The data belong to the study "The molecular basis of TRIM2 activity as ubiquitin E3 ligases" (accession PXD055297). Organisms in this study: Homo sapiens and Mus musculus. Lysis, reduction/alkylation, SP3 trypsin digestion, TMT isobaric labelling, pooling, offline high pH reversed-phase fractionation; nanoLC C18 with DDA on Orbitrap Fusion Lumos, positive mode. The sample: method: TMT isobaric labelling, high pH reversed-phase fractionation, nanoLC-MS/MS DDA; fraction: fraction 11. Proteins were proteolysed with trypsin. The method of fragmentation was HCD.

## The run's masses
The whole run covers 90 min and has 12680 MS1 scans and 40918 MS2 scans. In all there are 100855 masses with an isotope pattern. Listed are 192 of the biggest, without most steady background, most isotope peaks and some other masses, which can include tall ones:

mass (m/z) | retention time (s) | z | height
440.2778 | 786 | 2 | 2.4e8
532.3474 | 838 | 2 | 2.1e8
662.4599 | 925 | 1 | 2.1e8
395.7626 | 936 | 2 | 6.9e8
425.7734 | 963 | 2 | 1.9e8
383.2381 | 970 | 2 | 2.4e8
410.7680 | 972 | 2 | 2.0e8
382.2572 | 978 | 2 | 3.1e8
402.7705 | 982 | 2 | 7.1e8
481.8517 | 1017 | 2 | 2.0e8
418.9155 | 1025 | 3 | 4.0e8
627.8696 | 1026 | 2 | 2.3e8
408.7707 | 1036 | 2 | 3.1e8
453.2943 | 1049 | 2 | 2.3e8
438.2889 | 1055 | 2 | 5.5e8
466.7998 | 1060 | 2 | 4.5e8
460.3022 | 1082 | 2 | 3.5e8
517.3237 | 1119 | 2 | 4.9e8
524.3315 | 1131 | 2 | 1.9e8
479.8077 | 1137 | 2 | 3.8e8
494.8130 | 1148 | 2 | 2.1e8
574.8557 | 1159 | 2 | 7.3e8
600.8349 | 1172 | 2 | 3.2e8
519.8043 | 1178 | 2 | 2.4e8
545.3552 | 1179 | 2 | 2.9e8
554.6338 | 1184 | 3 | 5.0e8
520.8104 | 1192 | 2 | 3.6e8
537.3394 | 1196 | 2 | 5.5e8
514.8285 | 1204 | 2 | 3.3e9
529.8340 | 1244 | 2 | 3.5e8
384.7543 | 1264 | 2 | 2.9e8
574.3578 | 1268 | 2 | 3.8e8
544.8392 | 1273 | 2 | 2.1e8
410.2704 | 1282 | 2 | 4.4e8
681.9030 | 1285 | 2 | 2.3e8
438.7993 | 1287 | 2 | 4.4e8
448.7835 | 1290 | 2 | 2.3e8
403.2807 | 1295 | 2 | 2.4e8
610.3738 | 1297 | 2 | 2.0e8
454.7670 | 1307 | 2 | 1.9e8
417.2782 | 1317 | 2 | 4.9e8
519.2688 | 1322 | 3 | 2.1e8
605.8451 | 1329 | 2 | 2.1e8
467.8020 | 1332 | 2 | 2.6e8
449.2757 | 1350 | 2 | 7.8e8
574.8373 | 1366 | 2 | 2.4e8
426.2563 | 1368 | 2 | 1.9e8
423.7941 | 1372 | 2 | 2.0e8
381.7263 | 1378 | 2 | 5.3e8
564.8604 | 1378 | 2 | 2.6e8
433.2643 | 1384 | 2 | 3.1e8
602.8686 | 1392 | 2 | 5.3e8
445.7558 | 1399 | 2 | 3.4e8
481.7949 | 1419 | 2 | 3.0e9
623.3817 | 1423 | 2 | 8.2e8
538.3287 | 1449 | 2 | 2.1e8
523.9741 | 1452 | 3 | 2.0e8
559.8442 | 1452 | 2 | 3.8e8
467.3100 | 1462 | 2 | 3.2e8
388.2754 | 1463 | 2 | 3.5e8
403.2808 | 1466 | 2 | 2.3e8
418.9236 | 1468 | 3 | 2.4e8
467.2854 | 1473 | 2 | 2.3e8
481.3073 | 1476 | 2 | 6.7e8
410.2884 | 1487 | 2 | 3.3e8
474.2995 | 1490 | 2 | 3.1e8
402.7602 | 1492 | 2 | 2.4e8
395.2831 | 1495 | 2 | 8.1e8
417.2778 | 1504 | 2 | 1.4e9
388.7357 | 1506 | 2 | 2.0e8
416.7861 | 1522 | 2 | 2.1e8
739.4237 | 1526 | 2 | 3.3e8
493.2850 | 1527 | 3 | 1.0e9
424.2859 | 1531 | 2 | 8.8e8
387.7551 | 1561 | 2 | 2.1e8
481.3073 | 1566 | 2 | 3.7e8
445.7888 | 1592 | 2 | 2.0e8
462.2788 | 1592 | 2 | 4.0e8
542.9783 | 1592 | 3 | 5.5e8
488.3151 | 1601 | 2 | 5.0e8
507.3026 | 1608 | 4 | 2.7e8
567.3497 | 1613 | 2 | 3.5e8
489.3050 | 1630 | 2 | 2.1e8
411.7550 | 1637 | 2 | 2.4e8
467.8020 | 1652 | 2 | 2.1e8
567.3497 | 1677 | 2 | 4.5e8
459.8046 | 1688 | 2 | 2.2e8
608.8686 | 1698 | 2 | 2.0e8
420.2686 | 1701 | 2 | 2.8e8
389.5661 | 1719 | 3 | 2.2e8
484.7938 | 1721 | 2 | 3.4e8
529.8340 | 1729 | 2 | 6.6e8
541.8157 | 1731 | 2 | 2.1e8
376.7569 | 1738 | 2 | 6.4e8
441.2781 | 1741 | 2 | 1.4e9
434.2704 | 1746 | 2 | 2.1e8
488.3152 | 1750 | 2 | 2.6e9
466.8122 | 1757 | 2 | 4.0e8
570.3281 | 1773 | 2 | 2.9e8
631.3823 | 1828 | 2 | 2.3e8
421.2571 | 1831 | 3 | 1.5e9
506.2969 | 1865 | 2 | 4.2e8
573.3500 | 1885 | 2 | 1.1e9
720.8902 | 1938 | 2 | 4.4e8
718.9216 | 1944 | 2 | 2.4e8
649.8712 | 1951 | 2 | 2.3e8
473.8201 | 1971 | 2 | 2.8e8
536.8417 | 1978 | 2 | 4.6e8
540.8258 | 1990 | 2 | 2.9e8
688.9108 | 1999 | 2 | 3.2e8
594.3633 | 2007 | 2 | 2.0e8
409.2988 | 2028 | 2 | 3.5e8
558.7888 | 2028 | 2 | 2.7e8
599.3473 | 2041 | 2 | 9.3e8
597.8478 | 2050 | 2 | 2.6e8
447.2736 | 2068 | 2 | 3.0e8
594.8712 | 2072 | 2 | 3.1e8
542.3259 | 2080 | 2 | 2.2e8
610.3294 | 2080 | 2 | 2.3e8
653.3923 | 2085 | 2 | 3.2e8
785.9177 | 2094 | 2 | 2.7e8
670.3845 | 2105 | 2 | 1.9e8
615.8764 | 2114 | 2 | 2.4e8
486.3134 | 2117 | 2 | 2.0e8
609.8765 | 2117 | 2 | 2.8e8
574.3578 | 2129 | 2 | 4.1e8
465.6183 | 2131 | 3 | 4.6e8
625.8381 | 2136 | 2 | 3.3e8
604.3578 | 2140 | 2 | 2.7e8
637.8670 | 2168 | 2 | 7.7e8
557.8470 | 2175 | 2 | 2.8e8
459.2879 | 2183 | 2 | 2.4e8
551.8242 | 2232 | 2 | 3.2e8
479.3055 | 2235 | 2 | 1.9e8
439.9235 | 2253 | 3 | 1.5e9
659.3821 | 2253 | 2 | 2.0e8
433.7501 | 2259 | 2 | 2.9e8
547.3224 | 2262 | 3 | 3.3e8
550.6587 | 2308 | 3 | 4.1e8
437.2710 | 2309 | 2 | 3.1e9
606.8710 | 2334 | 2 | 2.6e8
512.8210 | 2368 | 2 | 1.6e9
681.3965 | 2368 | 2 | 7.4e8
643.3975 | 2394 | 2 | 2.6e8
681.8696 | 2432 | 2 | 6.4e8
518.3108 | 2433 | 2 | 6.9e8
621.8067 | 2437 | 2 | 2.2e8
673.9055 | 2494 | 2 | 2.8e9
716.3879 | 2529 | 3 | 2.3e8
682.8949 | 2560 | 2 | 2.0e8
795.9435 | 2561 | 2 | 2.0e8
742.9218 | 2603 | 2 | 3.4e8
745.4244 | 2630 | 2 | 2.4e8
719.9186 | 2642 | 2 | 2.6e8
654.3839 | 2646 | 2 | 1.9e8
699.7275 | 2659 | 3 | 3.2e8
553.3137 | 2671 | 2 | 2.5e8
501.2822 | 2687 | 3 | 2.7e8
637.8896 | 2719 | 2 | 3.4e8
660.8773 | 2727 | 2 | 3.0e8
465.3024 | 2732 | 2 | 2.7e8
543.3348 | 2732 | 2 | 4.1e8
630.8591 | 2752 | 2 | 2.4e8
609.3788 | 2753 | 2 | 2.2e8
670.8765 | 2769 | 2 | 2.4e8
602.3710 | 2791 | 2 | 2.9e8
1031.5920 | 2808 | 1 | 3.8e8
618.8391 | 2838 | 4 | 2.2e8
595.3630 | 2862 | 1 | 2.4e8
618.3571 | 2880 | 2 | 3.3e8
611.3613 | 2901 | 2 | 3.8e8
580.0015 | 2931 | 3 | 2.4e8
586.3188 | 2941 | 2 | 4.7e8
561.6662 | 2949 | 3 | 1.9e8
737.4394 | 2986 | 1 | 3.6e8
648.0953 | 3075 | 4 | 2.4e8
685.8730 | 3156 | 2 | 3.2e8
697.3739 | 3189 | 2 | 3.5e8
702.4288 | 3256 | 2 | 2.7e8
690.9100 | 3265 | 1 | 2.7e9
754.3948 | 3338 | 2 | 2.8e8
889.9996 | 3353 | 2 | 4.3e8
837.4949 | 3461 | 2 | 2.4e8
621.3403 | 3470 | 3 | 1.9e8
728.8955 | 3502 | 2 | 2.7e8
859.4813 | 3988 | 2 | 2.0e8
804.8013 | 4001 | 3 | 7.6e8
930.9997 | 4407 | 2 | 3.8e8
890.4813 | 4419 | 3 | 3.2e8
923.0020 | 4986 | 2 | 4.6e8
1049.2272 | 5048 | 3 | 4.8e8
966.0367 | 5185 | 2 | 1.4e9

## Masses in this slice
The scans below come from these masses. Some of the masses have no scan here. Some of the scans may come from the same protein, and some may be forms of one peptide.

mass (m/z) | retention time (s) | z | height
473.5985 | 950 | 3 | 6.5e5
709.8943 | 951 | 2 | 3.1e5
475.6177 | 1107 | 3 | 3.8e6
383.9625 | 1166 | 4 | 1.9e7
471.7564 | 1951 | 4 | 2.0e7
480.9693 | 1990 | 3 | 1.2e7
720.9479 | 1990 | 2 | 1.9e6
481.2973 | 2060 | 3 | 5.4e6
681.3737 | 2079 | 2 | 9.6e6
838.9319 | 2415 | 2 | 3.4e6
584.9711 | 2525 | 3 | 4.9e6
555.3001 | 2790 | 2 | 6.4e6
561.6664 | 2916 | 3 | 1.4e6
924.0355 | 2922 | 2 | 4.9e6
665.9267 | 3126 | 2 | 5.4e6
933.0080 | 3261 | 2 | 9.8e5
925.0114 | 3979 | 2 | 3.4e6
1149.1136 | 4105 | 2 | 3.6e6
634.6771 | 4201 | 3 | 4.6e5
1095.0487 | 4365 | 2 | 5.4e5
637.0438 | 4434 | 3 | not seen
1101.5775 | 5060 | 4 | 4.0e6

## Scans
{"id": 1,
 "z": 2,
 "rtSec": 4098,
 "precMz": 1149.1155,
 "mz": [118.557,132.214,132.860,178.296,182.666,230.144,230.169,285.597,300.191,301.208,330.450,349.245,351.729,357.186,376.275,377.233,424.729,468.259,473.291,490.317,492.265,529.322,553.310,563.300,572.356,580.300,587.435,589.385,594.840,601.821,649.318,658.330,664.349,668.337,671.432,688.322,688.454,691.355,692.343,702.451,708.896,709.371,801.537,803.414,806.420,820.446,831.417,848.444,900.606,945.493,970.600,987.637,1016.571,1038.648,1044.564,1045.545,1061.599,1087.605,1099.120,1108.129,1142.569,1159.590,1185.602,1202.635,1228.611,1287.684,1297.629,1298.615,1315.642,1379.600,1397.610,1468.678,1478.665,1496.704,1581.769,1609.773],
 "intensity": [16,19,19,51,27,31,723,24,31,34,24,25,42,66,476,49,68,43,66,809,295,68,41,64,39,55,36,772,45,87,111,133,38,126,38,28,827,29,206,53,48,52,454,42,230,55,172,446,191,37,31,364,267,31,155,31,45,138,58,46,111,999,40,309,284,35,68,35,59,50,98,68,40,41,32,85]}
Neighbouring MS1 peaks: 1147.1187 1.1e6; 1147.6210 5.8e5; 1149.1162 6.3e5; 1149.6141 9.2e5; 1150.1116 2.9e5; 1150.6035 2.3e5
Interpretation: (tmt)-FDAERPVDC(triox)SVIVVNK(tmt) - 0.90
Identified fragments: 230.17 is cleaved tag, 300.19 is SVI internal, 349.25 is a1+, 357.19 is AER internal, 376.28 is y1+, 468.26 is RPVD internal, 473.29 is y2-NH3+, 490.32 is y2+, 492.27 is b2+, 563.30 is b3+, 572.36 is y3-NH3+, 580.30 is b8++, 589.39 is y3+, 664.35 is a4+, 671.43 is y4-NH3+, 688.45 is y4+, 692.34 is b4+, 801.54 is y5+, 820.45 is a5+, 831.42 is b5-NH3+, 848.44 is b5+, 900.61 is y6+, 945.49 is b6+, 987.64 is y7+, 1016.57 is a7+, 1044.56 is b7+, 1142.57 is b8-NH3+, 1159.59 is b8+, 1379.60 is b10-H2O+, 1397.61 is b10+, 1478.67 is b11-H2O+, 1581.77 is a12+, 1609.77 is b12+

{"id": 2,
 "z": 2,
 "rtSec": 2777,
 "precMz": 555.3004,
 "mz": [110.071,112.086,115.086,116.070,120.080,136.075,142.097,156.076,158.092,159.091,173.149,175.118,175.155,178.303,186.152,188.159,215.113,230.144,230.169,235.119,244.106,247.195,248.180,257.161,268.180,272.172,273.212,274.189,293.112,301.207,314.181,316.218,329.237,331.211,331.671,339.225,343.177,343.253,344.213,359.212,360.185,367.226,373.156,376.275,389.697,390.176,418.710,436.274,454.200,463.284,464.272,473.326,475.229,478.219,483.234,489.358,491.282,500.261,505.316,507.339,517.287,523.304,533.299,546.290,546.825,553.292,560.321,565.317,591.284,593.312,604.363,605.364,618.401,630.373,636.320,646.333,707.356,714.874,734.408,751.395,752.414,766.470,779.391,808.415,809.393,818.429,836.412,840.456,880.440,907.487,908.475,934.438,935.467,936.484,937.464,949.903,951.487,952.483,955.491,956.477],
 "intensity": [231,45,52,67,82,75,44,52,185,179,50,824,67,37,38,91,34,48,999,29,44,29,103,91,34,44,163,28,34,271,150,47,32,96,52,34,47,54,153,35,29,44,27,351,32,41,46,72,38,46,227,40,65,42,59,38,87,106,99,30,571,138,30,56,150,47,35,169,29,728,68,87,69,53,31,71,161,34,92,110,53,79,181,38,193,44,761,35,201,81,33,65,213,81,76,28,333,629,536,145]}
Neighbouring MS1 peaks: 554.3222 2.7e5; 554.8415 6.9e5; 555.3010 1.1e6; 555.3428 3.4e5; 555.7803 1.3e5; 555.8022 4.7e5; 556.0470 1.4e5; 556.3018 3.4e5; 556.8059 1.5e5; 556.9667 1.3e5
Interpretation: (tmt)-AYEWGVR - 0.99
Identified fragments: 112.09 is R-NH3 immonium, 136.08 is Y immonium, 158.09 is y1-NH3+, 159.09 is W immonium, 175.12 is y1+, 230.17 is cleaved tag, 244.11 is WG internal, 257.16 is y2-NH3+, 273.21 is a1+, 274.19 is y2+, 293.11 is YE internal, 301.21 is b1+, 314.18 is y3-NH3+, 331.21 is y3+, 343.18 is WGV internal, 436.27 is a2+, 464.27 is b2+, 500.26 is y4-NH3+, 517.29 is y4+, 546.29 is parent-H2O++, 565.32 is a3+, 593.31 is b3+, 646.33 is y5+, 751.40 is a4+, 779.39 is b4+, 808.42 is a5+, 809.39 is y6+, 836.41 is b5+

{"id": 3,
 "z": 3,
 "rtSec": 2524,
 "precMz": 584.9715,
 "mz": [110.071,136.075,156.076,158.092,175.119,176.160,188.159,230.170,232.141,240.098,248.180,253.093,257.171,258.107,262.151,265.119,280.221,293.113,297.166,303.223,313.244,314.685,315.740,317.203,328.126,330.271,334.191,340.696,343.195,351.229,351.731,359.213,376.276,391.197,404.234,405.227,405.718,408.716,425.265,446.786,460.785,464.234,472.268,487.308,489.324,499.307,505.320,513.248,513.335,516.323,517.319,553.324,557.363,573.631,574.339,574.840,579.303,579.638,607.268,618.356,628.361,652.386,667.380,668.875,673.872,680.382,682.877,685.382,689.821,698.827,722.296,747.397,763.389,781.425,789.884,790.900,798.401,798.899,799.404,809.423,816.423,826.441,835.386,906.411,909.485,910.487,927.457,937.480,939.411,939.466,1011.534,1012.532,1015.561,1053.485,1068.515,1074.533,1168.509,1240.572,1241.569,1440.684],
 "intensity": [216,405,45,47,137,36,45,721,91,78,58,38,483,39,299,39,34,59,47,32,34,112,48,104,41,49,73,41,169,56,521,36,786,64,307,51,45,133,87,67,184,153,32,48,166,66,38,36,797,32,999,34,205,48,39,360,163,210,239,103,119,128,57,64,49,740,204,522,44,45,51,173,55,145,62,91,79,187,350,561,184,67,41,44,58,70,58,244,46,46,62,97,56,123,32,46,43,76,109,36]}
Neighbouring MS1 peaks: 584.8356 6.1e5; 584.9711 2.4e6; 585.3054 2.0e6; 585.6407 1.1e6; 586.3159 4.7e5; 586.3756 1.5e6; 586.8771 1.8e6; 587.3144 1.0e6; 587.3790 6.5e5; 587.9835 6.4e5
Interpretation: (tmt)-SSLYEQMGDHK(tmt) - 0.99
Identified fragments: 110.07 is H immonium, 136.08 is Y immonium, 230.17 is cleaved tag, 240.10 is EQ-H2O internal, 253.09 is DH internal, 257.17 is y2++, 258.11 is EQ internal, 265.12 is YE-CO internal, 293.11 is YE internal, 314.69 is y3++, 317.20 is b1+, 334.19 is y4-H2O++, 343.20 is y4++, 376.28 is y1+, 404.23 is b2+, 408.72 is y5++, 464.23 is y6-NH3++, 489.32 is a3+, 499.31 is b3-H2O+, 513.34 is y2+, 517.32 is b3+, 628.36 is y3+, 652.39 is a4+, 680.38 is b4+, 685.38 is y4+, 781.43 is a5+, 799.40 is y5-NH3+, 809.42 is b5+, 816.42 is y5+, 909.49 is a6+, 927.46 is y6-NH3+, 937.48 is b6+, 1068.52 is b7+, 1240.57 is b9+, 1241.57 is b9+ iso1

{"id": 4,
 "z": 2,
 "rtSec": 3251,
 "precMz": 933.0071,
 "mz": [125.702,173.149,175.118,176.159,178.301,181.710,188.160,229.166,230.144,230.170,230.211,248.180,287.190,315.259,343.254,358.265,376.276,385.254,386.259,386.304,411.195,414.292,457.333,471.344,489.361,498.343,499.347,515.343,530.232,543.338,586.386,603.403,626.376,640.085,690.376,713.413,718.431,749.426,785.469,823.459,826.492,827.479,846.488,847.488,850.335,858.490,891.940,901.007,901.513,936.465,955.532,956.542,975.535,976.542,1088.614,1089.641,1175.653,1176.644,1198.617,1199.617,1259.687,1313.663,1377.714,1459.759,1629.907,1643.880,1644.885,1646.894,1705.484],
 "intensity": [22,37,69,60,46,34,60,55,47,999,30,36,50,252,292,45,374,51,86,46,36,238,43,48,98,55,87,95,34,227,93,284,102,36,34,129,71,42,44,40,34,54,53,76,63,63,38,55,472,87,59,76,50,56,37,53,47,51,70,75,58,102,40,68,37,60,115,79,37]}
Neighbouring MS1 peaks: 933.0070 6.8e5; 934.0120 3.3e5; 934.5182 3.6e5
Interpretation: (tmt)-LAEM(ox)SLEQDNIK(tmt) - 0.99
Identified fragments: 230.17 is cleaved tag, 315.26 is a1+, 343.25 is b1+, 358.27 is y1-H2O+, 376.28 is y1+, 414.29 is b2+, 489.36 is y2+, 515.34 is a3+, 543.34 is b3+, 586.39 is y3-NH3+, 603.40 is y3+, 626.38 is b4-CH4SO+, 690.38 is b4+, 718.43 is y4+, 826.49 is b6-CH4SO+, 846.49 is y5+, 901.01 is parent-CH4SO++, 955.53 is b7-CH4SO+, 975.54 is y6+, 976.54 is y6+ iso1, 1088.61 is y7+, 1175.65 is y8+, 1198.62 is b9-CH4SO+, 1199.62 is b9-CH4SO+ iso1

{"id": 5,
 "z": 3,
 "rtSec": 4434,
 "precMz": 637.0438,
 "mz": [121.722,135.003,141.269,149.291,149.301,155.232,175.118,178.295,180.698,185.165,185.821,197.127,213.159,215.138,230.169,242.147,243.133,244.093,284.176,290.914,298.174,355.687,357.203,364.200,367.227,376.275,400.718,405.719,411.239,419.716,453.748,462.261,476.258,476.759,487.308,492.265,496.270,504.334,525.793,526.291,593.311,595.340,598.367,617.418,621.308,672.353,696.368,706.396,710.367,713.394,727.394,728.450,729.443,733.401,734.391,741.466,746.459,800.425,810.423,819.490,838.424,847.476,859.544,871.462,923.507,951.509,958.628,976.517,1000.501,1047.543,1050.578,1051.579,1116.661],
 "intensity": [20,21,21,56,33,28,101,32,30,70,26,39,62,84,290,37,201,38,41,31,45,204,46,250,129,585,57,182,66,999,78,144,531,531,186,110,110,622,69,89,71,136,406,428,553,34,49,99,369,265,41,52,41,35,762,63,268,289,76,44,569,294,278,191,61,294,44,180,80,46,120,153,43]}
Interpretation: (tmt)-HEVDQLVLELQK(tmt) - 0.99
Identified fragments: 185.17 is LV-CO internal, 213.16 is LV internal, 215.14 is LE-CO internal, 230.17 is cleaved tag, 243.13 is LE internal, 244.09 is DQ internal, 298.17 is b3++, 355.69 is b4++, 367.23 is b1+, 376.28 is y1+, 419.72 is b5++, 476.26 is b6++, 476.76 is b6++ iso1, 487.31 is y2-NH3+, 496.27 is b2+, 504.33 is y2+, 525.79 is b7++, 526.29 is b7++ iso1, 595.34 is b3+, 617.42 is y3+, 710.37 is b4+, 728.45 is y4-H2O+, 746.46 is y4+, 838.42 is b5+, 859.54 is y5+, 951.51 is b6+, 1050.58 is b7+, 1051.58 is b7+ iso1

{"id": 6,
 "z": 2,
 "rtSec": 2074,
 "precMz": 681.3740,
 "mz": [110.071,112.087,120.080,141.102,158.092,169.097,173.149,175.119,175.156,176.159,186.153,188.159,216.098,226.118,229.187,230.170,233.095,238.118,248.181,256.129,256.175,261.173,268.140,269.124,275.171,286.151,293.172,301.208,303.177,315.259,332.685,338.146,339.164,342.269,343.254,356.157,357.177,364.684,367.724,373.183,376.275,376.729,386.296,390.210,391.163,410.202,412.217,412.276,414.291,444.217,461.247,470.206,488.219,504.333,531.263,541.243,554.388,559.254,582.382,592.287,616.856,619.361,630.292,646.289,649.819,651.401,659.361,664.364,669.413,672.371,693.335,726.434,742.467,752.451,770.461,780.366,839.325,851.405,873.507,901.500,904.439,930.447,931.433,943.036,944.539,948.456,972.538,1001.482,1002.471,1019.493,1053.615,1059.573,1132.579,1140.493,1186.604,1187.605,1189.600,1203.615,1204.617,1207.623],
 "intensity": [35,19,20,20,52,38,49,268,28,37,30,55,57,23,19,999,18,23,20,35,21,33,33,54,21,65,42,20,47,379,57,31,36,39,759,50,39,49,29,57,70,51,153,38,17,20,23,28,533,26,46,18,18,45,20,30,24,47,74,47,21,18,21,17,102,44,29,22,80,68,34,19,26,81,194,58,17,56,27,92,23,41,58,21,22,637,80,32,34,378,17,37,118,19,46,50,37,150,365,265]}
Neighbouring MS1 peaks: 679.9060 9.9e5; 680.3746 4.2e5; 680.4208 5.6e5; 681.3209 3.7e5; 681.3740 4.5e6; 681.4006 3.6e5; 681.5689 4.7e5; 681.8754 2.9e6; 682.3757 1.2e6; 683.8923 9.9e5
Interpretation: (tmt)-LAPASTMASQR - 0.99
Identified fragments: 112.09 is R-NH3 immonium, 141.10 is AP-CO internal, 158.09 is y1-NH3+, 169.10 is AP internal, 175.12 is y1+, 216.10 is SQ internal, 230.17 is cleaved tag, 233.10 is TM internal, 238.12 is PAS-H2O internal, 256.13 is PAS internal, 286.15 is y2-NH3+, 303.18 is y2+, 315.26 is a1+, 343.25 is b1+, 357.18 is PAST internal, 373.18 is y3-NH3+, 386.30 is a2+, 390.21 is y3+, 391.16 is ASTM internal, 414.29 is b2+, 444.22 is y4-NH3+, 461.25 is y4+, 488.22 is PASTM internal, 554.39 is a4+, 559.25 is PASTMA internal, 582.38 is b4+, 592.29 is y5+, 651.40 is b5-H2O+, 669.41 is b5+, 672.37 is parent-H2O++, 693.34 is y6+, 742.47 is a6+, 752.45 is b6-H2O+, 770.46 is b6+, 780.37 is y7+, 851.41 is y8+, 873.51 is a7+, 901.50 is b7+, 930.45 is y9-H2O+, 931.43 is y9-NH3+, 944.54 is a8+, 948.46 is y9+, 972.54 is b8+, 1001.48 is y10-H2O+, 1002.47 is y10-NH3+, 1019.49 is y10+, 1059.57 is b9+

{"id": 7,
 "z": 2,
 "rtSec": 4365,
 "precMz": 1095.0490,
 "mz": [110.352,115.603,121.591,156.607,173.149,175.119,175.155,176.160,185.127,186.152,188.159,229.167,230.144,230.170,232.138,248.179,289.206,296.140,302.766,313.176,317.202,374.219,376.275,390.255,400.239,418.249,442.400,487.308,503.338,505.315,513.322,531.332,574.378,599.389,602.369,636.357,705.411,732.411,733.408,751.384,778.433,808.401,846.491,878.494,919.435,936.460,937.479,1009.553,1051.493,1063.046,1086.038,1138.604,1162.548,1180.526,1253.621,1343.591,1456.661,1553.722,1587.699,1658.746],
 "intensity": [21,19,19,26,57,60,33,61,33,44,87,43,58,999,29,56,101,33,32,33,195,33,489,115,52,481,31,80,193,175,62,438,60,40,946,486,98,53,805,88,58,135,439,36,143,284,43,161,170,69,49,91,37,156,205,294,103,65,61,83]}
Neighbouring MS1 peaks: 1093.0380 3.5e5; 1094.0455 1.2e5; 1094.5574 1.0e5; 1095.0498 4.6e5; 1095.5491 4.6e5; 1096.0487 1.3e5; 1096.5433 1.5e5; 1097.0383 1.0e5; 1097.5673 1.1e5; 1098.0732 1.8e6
Interpretation: (tmt)-STLAMIYEDQGDMEK(tmt) - 0.99
Identified fragments: 185.13 is LA internal, 230.17 is cleaved tag, 289.21 is a1+, 317.20 is b1+, 376.28 is y1+, 390.26 is a2+, 400.24 is b2-H2O+, 418.25 is b2+, 487.31 is y2-H2O+, 503.34 is a3+, 505.32 is y2+, 513.32 is b3-H2O+, 531.33 is b3+, 574.38 is a4+, 602.37 is b4+, 636.36 is y3+, 705.41 is a5+, 733.41 is b5+, 751.38 is y4+, 808.40 is y5+, 846.49 is b6+, 919.44 is y6-NH3+, 936.46 is y6+, 1009.55 is b7+, 1051.49 is y7+, 1086.04 is parent-H2O++, 1138.60 is b8+, 1180.53 is y8+, 1253.62 is b9+, 1343.59 is y9+, 1456.66 is y10+, 1553.72 is b12+, 1587.70 is y11+, 1658.75 is y12+

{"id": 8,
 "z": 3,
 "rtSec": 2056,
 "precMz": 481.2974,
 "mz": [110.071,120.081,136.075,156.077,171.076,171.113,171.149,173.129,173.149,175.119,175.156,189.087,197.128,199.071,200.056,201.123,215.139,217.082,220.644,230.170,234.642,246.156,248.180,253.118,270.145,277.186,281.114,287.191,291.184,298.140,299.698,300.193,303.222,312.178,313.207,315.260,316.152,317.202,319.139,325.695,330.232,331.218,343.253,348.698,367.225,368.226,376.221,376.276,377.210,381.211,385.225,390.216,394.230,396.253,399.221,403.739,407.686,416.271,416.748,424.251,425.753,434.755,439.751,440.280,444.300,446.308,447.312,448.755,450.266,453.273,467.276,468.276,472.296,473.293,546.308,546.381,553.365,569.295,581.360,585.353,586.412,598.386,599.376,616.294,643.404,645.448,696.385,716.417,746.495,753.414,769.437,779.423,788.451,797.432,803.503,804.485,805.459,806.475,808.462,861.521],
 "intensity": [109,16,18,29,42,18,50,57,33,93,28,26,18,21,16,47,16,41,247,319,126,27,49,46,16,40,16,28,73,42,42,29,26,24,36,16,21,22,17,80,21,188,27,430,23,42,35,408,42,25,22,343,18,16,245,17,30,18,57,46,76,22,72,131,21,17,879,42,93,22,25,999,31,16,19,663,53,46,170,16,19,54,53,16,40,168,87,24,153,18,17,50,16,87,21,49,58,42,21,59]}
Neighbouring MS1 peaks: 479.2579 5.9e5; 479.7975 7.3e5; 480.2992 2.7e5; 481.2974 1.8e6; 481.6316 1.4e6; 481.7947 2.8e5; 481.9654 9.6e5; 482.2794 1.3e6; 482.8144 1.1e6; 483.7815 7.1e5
Interpretation: (tmt)-THIN(deam)TVVAK(tmt) - 0.99
Identified fragments: 110.07 is H immonium, 171.11 is VA internal, 173.13 is TV-CO internal, 189.09 is N(deam)T-CO internal, 199.07 is N(deam)T-H2O internal, 201.12 is TV internal, 217.08 is N(deam)T internal, 230.17 is cleaved tag, 234.64 is b2++, 291.18 is b3++, 298.14 is N(deam)TV-H2O internal, 300.19 is TVV internal, 303.22 is a1+, 316.15 is N(deam)TV internal, 331.22 is b1+, 348.70 is b4++, 376.28 is y1+, 390.22 is b5-H2O++, 399.22 is b5++, 439.75 is b6-H2O++, 440.28 is a2+, 447.31 is y2+, 448.76 is b6++, 450.27 is b2-H2O+, 468.28 is b2+, 546.38 is y3+, 553.37 is a3+, 581.36 is b3+, 645.45 is y4+, 696.39 is b4+, 746.50 is y5+, 769.44 is a5+, 779.42 is b5-H2O+, 797.43 is b5+, 861.52 is y6+

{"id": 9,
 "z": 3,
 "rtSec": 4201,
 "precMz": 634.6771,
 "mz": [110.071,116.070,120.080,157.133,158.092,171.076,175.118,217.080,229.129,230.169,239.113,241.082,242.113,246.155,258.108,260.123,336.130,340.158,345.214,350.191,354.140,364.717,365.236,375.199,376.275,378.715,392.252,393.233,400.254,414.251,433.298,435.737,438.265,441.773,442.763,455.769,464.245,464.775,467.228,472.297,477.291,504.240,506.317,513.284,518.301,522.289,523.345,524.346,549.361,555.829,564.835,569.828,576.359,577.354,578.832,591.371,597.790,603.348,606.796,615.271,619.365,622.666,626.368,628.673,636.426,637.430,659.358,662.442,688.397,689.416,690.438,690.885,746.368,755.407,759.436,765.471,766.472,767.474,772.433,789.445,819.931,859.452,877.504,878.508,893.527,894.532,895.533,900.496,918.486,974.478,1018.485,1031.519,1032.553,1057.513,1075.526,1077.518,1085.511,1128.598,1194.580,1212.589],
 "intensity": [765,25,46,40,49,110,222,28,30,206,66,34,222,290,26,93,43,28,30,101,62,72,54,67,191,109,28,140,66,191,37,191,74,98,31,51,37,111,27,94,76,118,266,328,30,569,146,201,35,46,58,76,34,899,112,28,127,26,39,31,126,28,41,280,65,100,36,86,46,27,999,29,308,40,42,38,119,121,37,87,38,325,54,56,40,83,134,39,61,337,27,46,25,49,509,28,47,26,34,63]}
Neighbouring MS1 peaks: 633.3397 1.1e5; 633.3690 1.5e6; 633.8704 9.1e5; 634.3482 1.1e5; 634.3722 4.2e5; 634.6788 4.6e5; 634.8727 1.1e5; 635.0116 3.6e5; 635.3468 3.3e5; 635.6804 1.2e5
Interpretation: (tmt)-YLALHTDLLEEEAR - 0.99
Identified fragments: 110.07 is H immonium, 158.09 is y1-NH3+, 175.12 is y1+, 217.08 is TD internal, 229.13 is y2-NH3+, 230.17 is cleaved tag, 239.11 is HT internal, 246.16 is y2+, 336.13 is HTD-H2O internal, 354.14 is HTD internal, 365.24 is a1+, 375.20 is y3+, 393.23 is b1+, 414.25 is b5++, 455.77 is b6-H2O++, 464.78 is b6++, 467.23 is LHTD internal, 504.24 is y4+, 506.32 is b2+, 513.28 is b7-H2O++, 522.29 is b7++, 549.36 is a3+, 569.83 is b8-H2O++, 577.35 is b3+, 578.83 is b8++, 597.79 is y10-H2O++, 606.80 is y10++, 615.27 is y5-H2O+, 626.37 is b9-H2O++, 628.67 is parent-H2O+++, 662.44 is a4+, 690.44 is b4+, 690.89 is b10-H2O++, 746.37 is y6+, 819.93 is b12-H2O++, 859.45 is y7+, 974.48 is y8+, 1057.51 is y9-H2O+, 1075.53 is y9+, 1194.58 is y10-H2O+, 1212.59 is y10+
Probable second peptide in the scan: (tmt)-LEFHNIETGIITER [z=3] - 472.30 is b2+, 619.37 is b3+, 688.40 is y6+, 789.45 is y7+, 918.49 is y8+

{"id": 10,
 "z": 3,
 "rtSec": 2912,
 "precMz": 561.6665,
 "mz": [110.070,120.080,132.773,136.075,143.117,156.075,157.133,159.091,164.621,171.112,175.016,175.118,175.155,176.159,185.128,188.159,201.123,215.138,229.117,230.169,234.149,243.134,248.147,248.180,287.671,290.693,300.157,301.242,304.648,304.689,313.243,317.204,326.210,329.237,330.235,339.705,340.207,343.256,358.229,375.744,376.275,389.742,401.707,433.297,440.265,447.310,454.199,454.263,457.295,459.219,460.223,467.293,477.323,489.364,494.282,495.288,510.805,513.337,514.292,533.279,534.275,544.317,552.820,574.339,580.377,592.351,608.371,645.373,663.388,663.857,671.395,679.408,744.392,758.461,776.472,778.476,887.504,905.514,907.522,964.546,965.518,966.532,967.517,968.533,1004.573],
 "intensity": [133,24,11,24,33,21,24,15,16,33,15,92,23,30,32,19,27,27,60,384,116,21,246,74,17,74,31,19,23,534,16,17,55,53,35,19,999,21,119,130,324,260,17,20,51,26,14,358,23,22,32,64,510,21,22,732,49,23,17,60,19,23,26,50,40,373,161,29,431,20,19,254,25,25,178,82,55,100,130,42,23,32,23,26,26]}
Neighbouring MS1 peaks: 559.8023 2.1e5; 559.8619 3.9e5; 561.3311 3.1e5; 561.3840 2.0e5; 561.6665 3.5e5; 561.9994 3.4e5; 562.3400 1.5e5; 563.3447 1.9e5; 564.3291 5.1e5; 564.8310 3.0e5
Interpretation: (tmt)-QHLAVELADTK(tmt) - 0.99
Identified fragments: 110.07 is H immonium, 143.12 is AV-CO internal, 157.13 is LA-CO internal, 171.11 is AV internal, 185.13 is LA internal, 201.12 is VE-CO internal, 215.14 is EL-CO internal, 229.12 is VE internal, 230.17 is cleaved tag, 243.13 is EL internal, 248.15 is b2++, 287.67 is y3-H2O++, 300.16 is AVE internal, 304.69 is b3++, 330.24 is a1+, 340.21 is b4++, 358.23 is b1+, 376.28 is y1+, 389.74 is b5++, 454.26 is b6++, 467.29 is a2+, 477.32 is y2+, 494.28 is y7-NH3++, 495.29 is b2+, 510.81 is b7++, 574.34 is y3-H2O+, 580.38 is a3+, 592.35 is y3+, 608.37 is b3+, 645.37 is y4-H2O+, 663.39 is y4+, 679.41 is b4+, 758.46 is y5-H2O+, 776.47 is y5+, 778.48 is b5+, 887.50 is y6-H2O+, 905.51 is y6+, 907.52 is b6+, 1004.57 is y7+

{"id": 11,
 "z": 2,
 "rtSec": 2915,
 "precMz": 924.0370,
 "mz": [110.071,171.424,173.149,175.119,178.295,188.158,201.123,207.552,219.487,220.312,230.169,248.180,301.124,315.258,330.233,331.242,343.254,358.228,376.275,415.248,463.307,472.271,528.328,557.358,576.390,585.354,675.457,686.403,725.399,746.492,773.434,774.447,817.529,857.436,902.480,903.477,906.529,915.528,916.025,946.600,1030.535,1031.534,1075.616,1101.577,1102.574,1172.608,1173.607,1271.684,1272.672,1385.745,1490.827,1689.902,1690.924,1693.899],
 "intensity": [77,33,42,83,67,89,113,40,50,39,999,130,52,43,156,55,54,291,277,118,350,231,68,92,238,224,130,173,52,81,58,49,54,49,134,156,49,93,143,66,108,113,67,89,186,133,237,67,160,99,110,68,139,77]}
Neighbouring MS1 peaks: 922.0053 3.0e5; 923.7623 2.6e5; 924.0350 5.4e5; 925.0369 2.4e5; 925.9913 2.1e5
Interpretation: (tmt)-QGGITSEQAAVISK(tmt) - 0.99
Identified fragments: 201.12 is IS internal, 230.17 is cleaved tag, 330.23 is a1+, 358.23 is b1+, 376.28 is y1+, 415.25 is b2+, 463.31 is y2+, 472.27 is b3+, 557.36 is a4+, 576.39 is y3+, 585.35 is b4+, 675.46 is y4+, 686.40 is b5+, 746.49 is y5+, 773.43 is b6+, 817.53 is y6+, 902.48 is b7+, 915.53 is parent-NH3++, 916.03 is parent-NH3++ iso1, 1030.54 is b8+, 1031.53 is b8+ iso1, 1101.58 is b9+, 1172.61 is b10+, 1271.68 is b11+

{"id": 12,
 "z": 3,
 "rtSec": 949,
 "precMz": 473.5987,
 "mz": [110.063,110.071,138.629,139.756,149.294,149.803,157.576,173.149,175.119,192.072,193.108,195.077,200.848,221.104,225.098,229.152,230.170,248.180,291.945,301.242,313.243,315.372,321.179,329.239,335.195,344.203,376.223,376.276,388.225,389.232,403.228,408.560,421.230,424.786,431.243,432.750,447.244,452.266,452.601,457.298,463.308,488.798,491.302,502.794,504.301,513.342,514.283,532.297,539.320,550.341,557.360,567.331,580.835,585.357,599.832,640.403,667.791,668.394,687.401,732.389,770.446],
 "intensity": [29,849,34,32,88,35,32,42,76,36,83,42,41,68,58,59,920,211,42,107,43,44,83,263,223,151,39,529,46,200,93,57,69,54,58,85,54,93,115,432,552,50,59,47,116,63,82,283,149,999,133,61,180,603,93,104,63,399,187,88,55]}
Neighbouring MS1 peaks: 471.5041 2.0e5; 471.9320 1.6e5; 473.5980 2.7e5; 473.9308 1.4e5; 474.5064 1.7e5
Interpretation: (tmt)-VQQM(ox)HSSK(tmt) - 0.99
Identified fragments: 110.07 is H immonium, 225.10 is HS internal, 230.17 is cleaved tag, 301.24 is a1+, 329.24 is b1+, 335.20 is y4-H2O++, 344.20 is y4++, 376.28 is y1+, 452.27 is parent-CH4SO+++, 452.60 is parent-CH4SO+++ iso1, 457.30 is b2+, 463.31 is y2+, 550.34 is y3+, 557.36 is a3+, 585.36 is b3+, 668.39 is b4-CH4SO+, 687.40 is y4+, 732.39 is b4+

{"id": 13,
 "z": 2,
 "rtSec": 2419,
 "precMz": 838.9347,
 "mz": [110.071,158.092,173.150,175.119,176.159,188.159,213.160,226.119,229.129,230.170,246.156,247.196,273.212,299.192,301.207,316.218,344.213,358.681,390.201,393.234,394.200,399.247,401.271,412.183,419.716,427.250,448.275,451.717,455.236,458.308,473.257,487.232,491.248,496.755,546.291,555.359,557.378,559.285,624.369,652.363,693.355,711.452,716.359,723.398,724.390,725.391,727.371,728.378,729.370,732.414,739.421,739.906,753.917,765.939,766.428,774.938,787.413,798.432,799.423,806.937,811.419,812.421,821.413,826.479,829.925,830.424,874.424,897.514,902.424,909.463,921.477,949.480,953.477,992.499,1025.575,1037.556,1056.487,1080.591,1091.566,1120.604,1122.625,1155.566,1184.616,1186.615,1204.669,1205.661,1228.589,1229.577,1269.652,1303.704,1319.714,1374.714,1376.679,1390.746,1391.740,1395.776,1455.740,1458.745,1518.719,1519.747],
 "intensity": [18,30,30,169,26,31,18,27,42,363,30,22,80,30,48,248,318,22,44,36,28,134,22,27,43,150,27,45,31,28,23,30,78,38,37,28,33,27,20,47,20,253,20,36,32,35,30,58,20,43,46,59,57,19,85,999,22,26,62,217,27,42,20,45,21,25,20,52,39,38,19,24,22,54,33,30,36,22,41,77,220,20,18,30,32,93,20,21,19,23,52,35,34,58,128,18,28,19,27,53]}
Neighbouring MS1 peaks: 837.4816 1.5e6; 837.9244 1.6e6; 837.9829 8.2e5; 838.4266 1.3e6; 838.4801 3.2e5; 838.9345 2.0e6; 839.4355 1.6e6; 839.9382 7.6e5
Interpretation: (tmt)-NM(ox)PQADAM(ox)VLVAR - 0.99
Identified fragments: 158.09 is y1-NH3+, 175.12 is y1+, 229.13 is y2-NH3+, 230.17 is cleaved tag, 246.16 is y2+, 316.22 is a1+, 344.21 is b1+, 427.25 is b2-CH4SO+, 458.31 is y4+, 491.25 is b2+, 557.38 is y5+, 652.36 is b4-CH4SO+, 711.45 is y7-CH4SO+, 716.36 is b4+, 723.40 is b5-CH4SO+, 806.94 is parent-CH4SO++, 826.48 is y8-CH4SO+, 829.93 is parent-H2O++, 830.42 is parent-NH3++, 874.42 is a6+, 897.51 is y9-CH4SO+, 902.42 is b6+, 909.46 is b7-CH4SO+, 1025.58 is y10-CH4SO+, 1122.63 is y11-CH4SO+, 1155.57 is b9-CH4SO+, 1186.62 is y11+

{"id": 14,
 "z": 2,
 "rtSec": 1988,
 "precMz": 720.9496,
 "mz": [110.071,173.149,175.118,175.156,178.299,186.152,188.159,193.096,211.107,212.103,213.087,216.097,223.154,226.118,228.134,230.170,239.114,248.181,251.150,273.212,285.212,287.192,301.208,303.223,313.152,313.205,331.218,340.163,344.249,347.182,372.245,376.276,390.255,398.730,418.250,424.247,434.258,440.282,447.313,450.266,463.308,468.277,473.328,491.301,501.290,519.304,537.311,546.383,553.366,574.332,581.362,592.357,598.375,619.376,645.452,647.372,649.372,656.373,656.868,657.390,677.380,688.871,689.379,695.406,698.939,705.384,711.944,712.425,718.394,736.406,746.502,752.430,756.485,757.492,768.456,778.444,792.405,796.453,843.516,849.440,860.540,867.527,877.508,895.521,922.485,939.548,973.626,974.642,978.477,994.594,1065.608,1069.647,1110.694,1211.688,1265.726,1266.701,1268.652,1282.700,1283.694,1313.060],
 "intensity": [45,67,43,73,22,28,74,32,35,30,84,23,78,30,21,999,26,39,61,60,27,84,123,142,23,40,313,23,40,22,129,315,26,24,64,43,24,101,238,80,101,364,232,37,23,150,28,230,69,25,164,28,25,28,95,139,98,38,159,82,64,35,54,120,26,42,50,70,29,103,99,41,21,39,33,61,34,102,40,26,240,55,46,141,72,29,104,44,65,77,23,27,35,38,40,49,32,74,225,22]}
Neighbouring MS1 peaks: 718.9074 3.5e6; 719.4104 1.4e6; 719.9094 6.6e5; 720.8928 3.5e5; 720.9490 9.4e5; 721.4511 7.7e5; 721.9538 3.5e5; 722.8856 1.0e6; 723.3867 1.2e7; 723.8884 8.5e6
Compared with scan 8, the neutral mass is about 0.99 Da lighter. Shared peaks include that scan's b1+, b2+, b3+, y1+, y2+, y3+, y4+ and y5+. Moved by the same mass, divided by the ion's charge: that scan's b4+ to 695.41, b5+ to 796.45, b5++ to 398.73, y6+ to 860.54.
Interpretation: (tmt)-THINTVVAK(tmt) - 0.99
Identified fragments: 110.07 is H immonium, 216.10 is NT internal, 223.15 is HI-CO internal, 228.13 is IN internal, 230.17 is cleaved tag, 251.15 is HI internal, 303.22 is a1+, 331.22 is b1+, 376.28 is y1+, 398.73 is b5++, 440.28 is a2+, 447.31 is y2+, 450.27 is b2-H2O+, 468.28 is b2+, 546.38 is y3+, 553.37 is a3+, 581.36 is b3+, 645.45 is y4+, 695.41 is b4+, 711.94 is parent-H2O++, 746.50 is y5+, 768.46 is a5+, 778.44 is b5-H2O+, 796.45 is b5+, 843.52 is y6-NH3+, 860.54 is y6+, 867.53 is a6+, 877.51 is b6-H2O+, 895.52 is b6+, 973.63 is y7+, 994.59 is b7+, 1110.69 is y8+
Probable second peptide in the scan: (tmt)-TSTWSGESK(tmt) [z=2] - 418.25 is b2+, 463.31 is y2+, 649.37 is y4+, 736.41 is y5+, 792.41 is b5+, 922.49 is y6+, 978.48 is b7+

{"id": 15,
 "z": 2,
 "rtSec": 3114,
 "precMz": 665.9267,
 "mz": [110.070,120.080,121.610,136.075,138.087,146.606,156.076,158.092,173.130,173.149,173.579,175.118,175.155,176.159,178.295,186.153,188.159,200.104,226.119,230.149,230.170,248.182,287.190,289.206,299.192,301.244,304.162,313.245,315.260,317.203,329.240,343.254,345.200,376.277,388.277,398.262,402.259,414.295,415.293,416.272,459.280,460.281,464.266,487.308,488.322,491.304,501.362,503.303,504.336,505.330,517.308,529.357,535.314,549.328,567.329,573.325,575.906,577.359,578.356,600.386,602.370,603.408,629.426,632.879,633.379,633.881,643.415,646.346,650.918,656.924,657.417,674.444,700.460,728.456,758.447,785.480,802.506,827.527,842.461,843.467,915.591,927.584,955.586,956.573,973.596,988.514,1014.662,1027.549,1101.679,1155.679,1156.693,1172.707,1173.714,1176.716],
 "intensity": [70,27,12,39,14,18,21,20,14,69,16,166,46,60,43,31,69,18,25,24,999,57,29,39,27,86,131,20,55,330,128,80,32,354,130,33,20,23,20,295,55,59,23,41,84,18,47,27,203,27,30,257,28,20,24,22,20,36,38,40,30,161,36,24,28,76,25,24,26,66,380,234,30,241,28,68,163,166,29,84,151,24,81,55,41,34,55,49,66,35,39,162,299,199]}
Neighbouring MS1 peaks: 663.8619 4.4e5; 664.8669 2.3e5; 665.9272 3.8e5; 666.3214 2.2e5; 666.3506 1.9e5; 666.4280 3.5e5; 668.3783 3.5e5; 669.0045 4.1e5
Interpretation: (tmt)-SVLQAVQK(tmt) - 0.65 or (tmt)-SVIQAVQK(tmt) - 0.30
Identified fragments (top candidate): 200.10 is QA internal, 230.17 is cleaved tag, 289.21 is a1+, 317.20 is b1+, 376.28 is y1+, 388.28 is a2+, 398.26 is b2-H2O+, 416.27 is b2+, 487.31 is y2-NH3+, 501.36 is a3+, 504.34 is y2+, 529.36 is b3+, 603.41 is y3+, 629.43 is a4+, 656.92 is parent-H2O++, 657.42 is b4+, 674.44 is y4+, 700.46 is a5+, 728.46 is b5+, 785.48 is y5-NH3+, 802.51 is y5+, 827.53 is b6+, 915.59 is y6+, 927.58 is a7+, 955.59 is b7+, 1014.66 is y7+

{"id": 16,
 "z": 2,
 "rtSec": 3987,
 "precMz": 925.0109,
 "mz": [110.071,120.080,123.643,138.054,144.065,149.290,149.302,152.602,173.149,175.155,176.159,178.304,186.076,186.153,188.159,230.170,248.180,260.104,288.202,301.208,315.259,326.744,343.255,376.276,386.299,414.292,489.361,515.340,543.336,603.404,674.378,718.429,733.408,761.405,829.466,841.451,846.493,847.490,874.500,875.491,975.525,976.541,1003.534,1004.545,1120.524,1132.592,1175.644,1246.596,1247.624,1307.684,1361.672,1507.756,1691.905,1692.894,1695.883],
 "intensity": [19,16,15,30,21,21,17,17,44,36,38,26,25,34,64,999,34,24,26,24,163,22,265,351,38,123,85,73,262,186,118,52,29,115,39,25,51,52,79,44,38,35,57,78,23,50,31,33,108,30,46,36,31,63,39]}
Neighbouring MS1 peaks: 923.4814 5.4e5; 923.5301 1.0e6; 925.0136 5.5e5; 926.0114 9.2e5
Relative to scan 4, the neutral mass is about 15.99 Da lighter. The peaks in common include scan 4's b3+, y1+, y2+, y3+, y4+, y5+, y6+ and y8+. Shifted by that mass: that scan's b4+ to 674.38.
Interpretation: (tmt)-LAEMSLEQDNIK(tmt) - 0.99
Identified fragments: 230.17 is cleaved tag, 315.26 is a1+, 343.26 is b1+, 376.28 is y1+, 386.30 is a2+, 414.29 is b2+, 489.36 is y2+, 515.34 is a3+, 543.34 is b3+, 603.40 is y3+, 674.38 is b4+, 718.43 is y4+, 733.41 is a5+, 761.41 is b5+, 829.47 is y5-NH3+, 846.49 is y5+, 847.49 is y5+ iso1, 874.50 is b6+, 975.53 is y6+, 1003.53 is b7+, 1175.64 is y8+

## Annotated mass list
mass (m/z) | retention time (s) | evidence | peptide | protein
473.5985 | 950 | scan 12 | (tmt)-VQQM(ox)HSSK(tmt) | Ubxn4
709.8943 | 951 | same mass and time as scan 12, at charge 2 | (tmt)-VQQM(ox)HSSK(tmt) | Ubxn4
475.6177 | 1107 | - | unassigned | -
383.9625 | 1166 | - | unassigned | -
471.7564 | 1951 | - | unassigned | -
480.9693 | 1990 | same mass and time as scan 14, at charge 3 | (tmt)-THINTVVAK(tmt) | Rtn1
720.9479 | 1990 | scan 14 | (tmt)-THINTVVAK(tmt) | Rtn1
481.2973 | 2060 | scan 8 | (tmt)-THIN(deam)TVVAK(tmt) | Rtn1
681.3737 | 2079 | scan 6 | (tmt)-LAPASTMASQR | Ncoa5
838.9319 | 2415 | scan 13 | (tmt)-NM(ox)PQADAM(ox)VLVAR | Ncoa5
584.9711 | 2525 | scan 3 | (tmt)-SSLYEQMGDHK(tmt) | Gtf3c3
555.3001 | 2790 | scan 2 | (tmt)-AYEWGVR | Mrpl37
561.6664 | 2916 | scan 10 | (tmt)-QHLAVELADTK(tmt) | Ccdc88c
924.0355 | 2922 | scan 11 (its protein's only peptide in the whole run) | (tmt)-QGGITSEQAAVISK(tmt) | Commd1 (rests on one peptide)
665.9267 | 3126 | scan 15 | (tmt)-SVLQAVQK(tmt) (I or L uncertain) | Rtn1 (or a close relative)
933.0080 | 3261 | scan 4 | (tmt)-LAEM(ox)SLEQDNIK(tmt) | Gtf3c3
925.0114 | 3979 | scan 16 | (tmt)-LAEMSLEQDNIK(tmt) | Gtf3c3
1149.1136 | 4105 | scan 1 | (tmt)-FDAERPVDC(triox)SVIVVNK(tmt) | Ncoa5
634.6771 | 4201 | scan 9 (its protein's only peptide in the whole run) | (tmt)-YLALHTDLLEEEAR | Sfswap (rests on one peptide)
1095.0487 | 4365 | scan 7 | (tmt)-STLAMIYEDQGDMEK(tmt) | Gtf3c3
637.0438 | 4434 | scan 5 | (tmt)-HEVDQLVLELQK(tmt) | Ccdc88c
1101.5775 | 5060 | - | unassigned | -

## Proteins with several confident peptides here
- Scans 1, 6 and 13: 3 peptides of Nuclear receptor coactivator 5 (Ncoa5, Q91W39). These scans cover residues 192-207, 280-292 and 516-526 of its 579 residues.
- Scans 3, 4, 7 and 16: 3 peptides of General transcription factor IIIC, polypeptide 3 (Gtf3c3, Q3TMP1). These scans cover residues 183-197, 219-230 and 254-264 of its 882 residues.
- Scans 5 and 10: 2 peptides of Protein Daple (Ccdc88c, Q6VGS5). These scans cover residues 250-260 and 282-293 of its 2009 residues.
- Scans 8, 14 and 15: 2 peptides of Reticulon-1 (Rtn1, Q8K0T0). These scans cover residues 647-654 and 759-767 of its 780 residues. 1 of the peptides could also come from a close relative.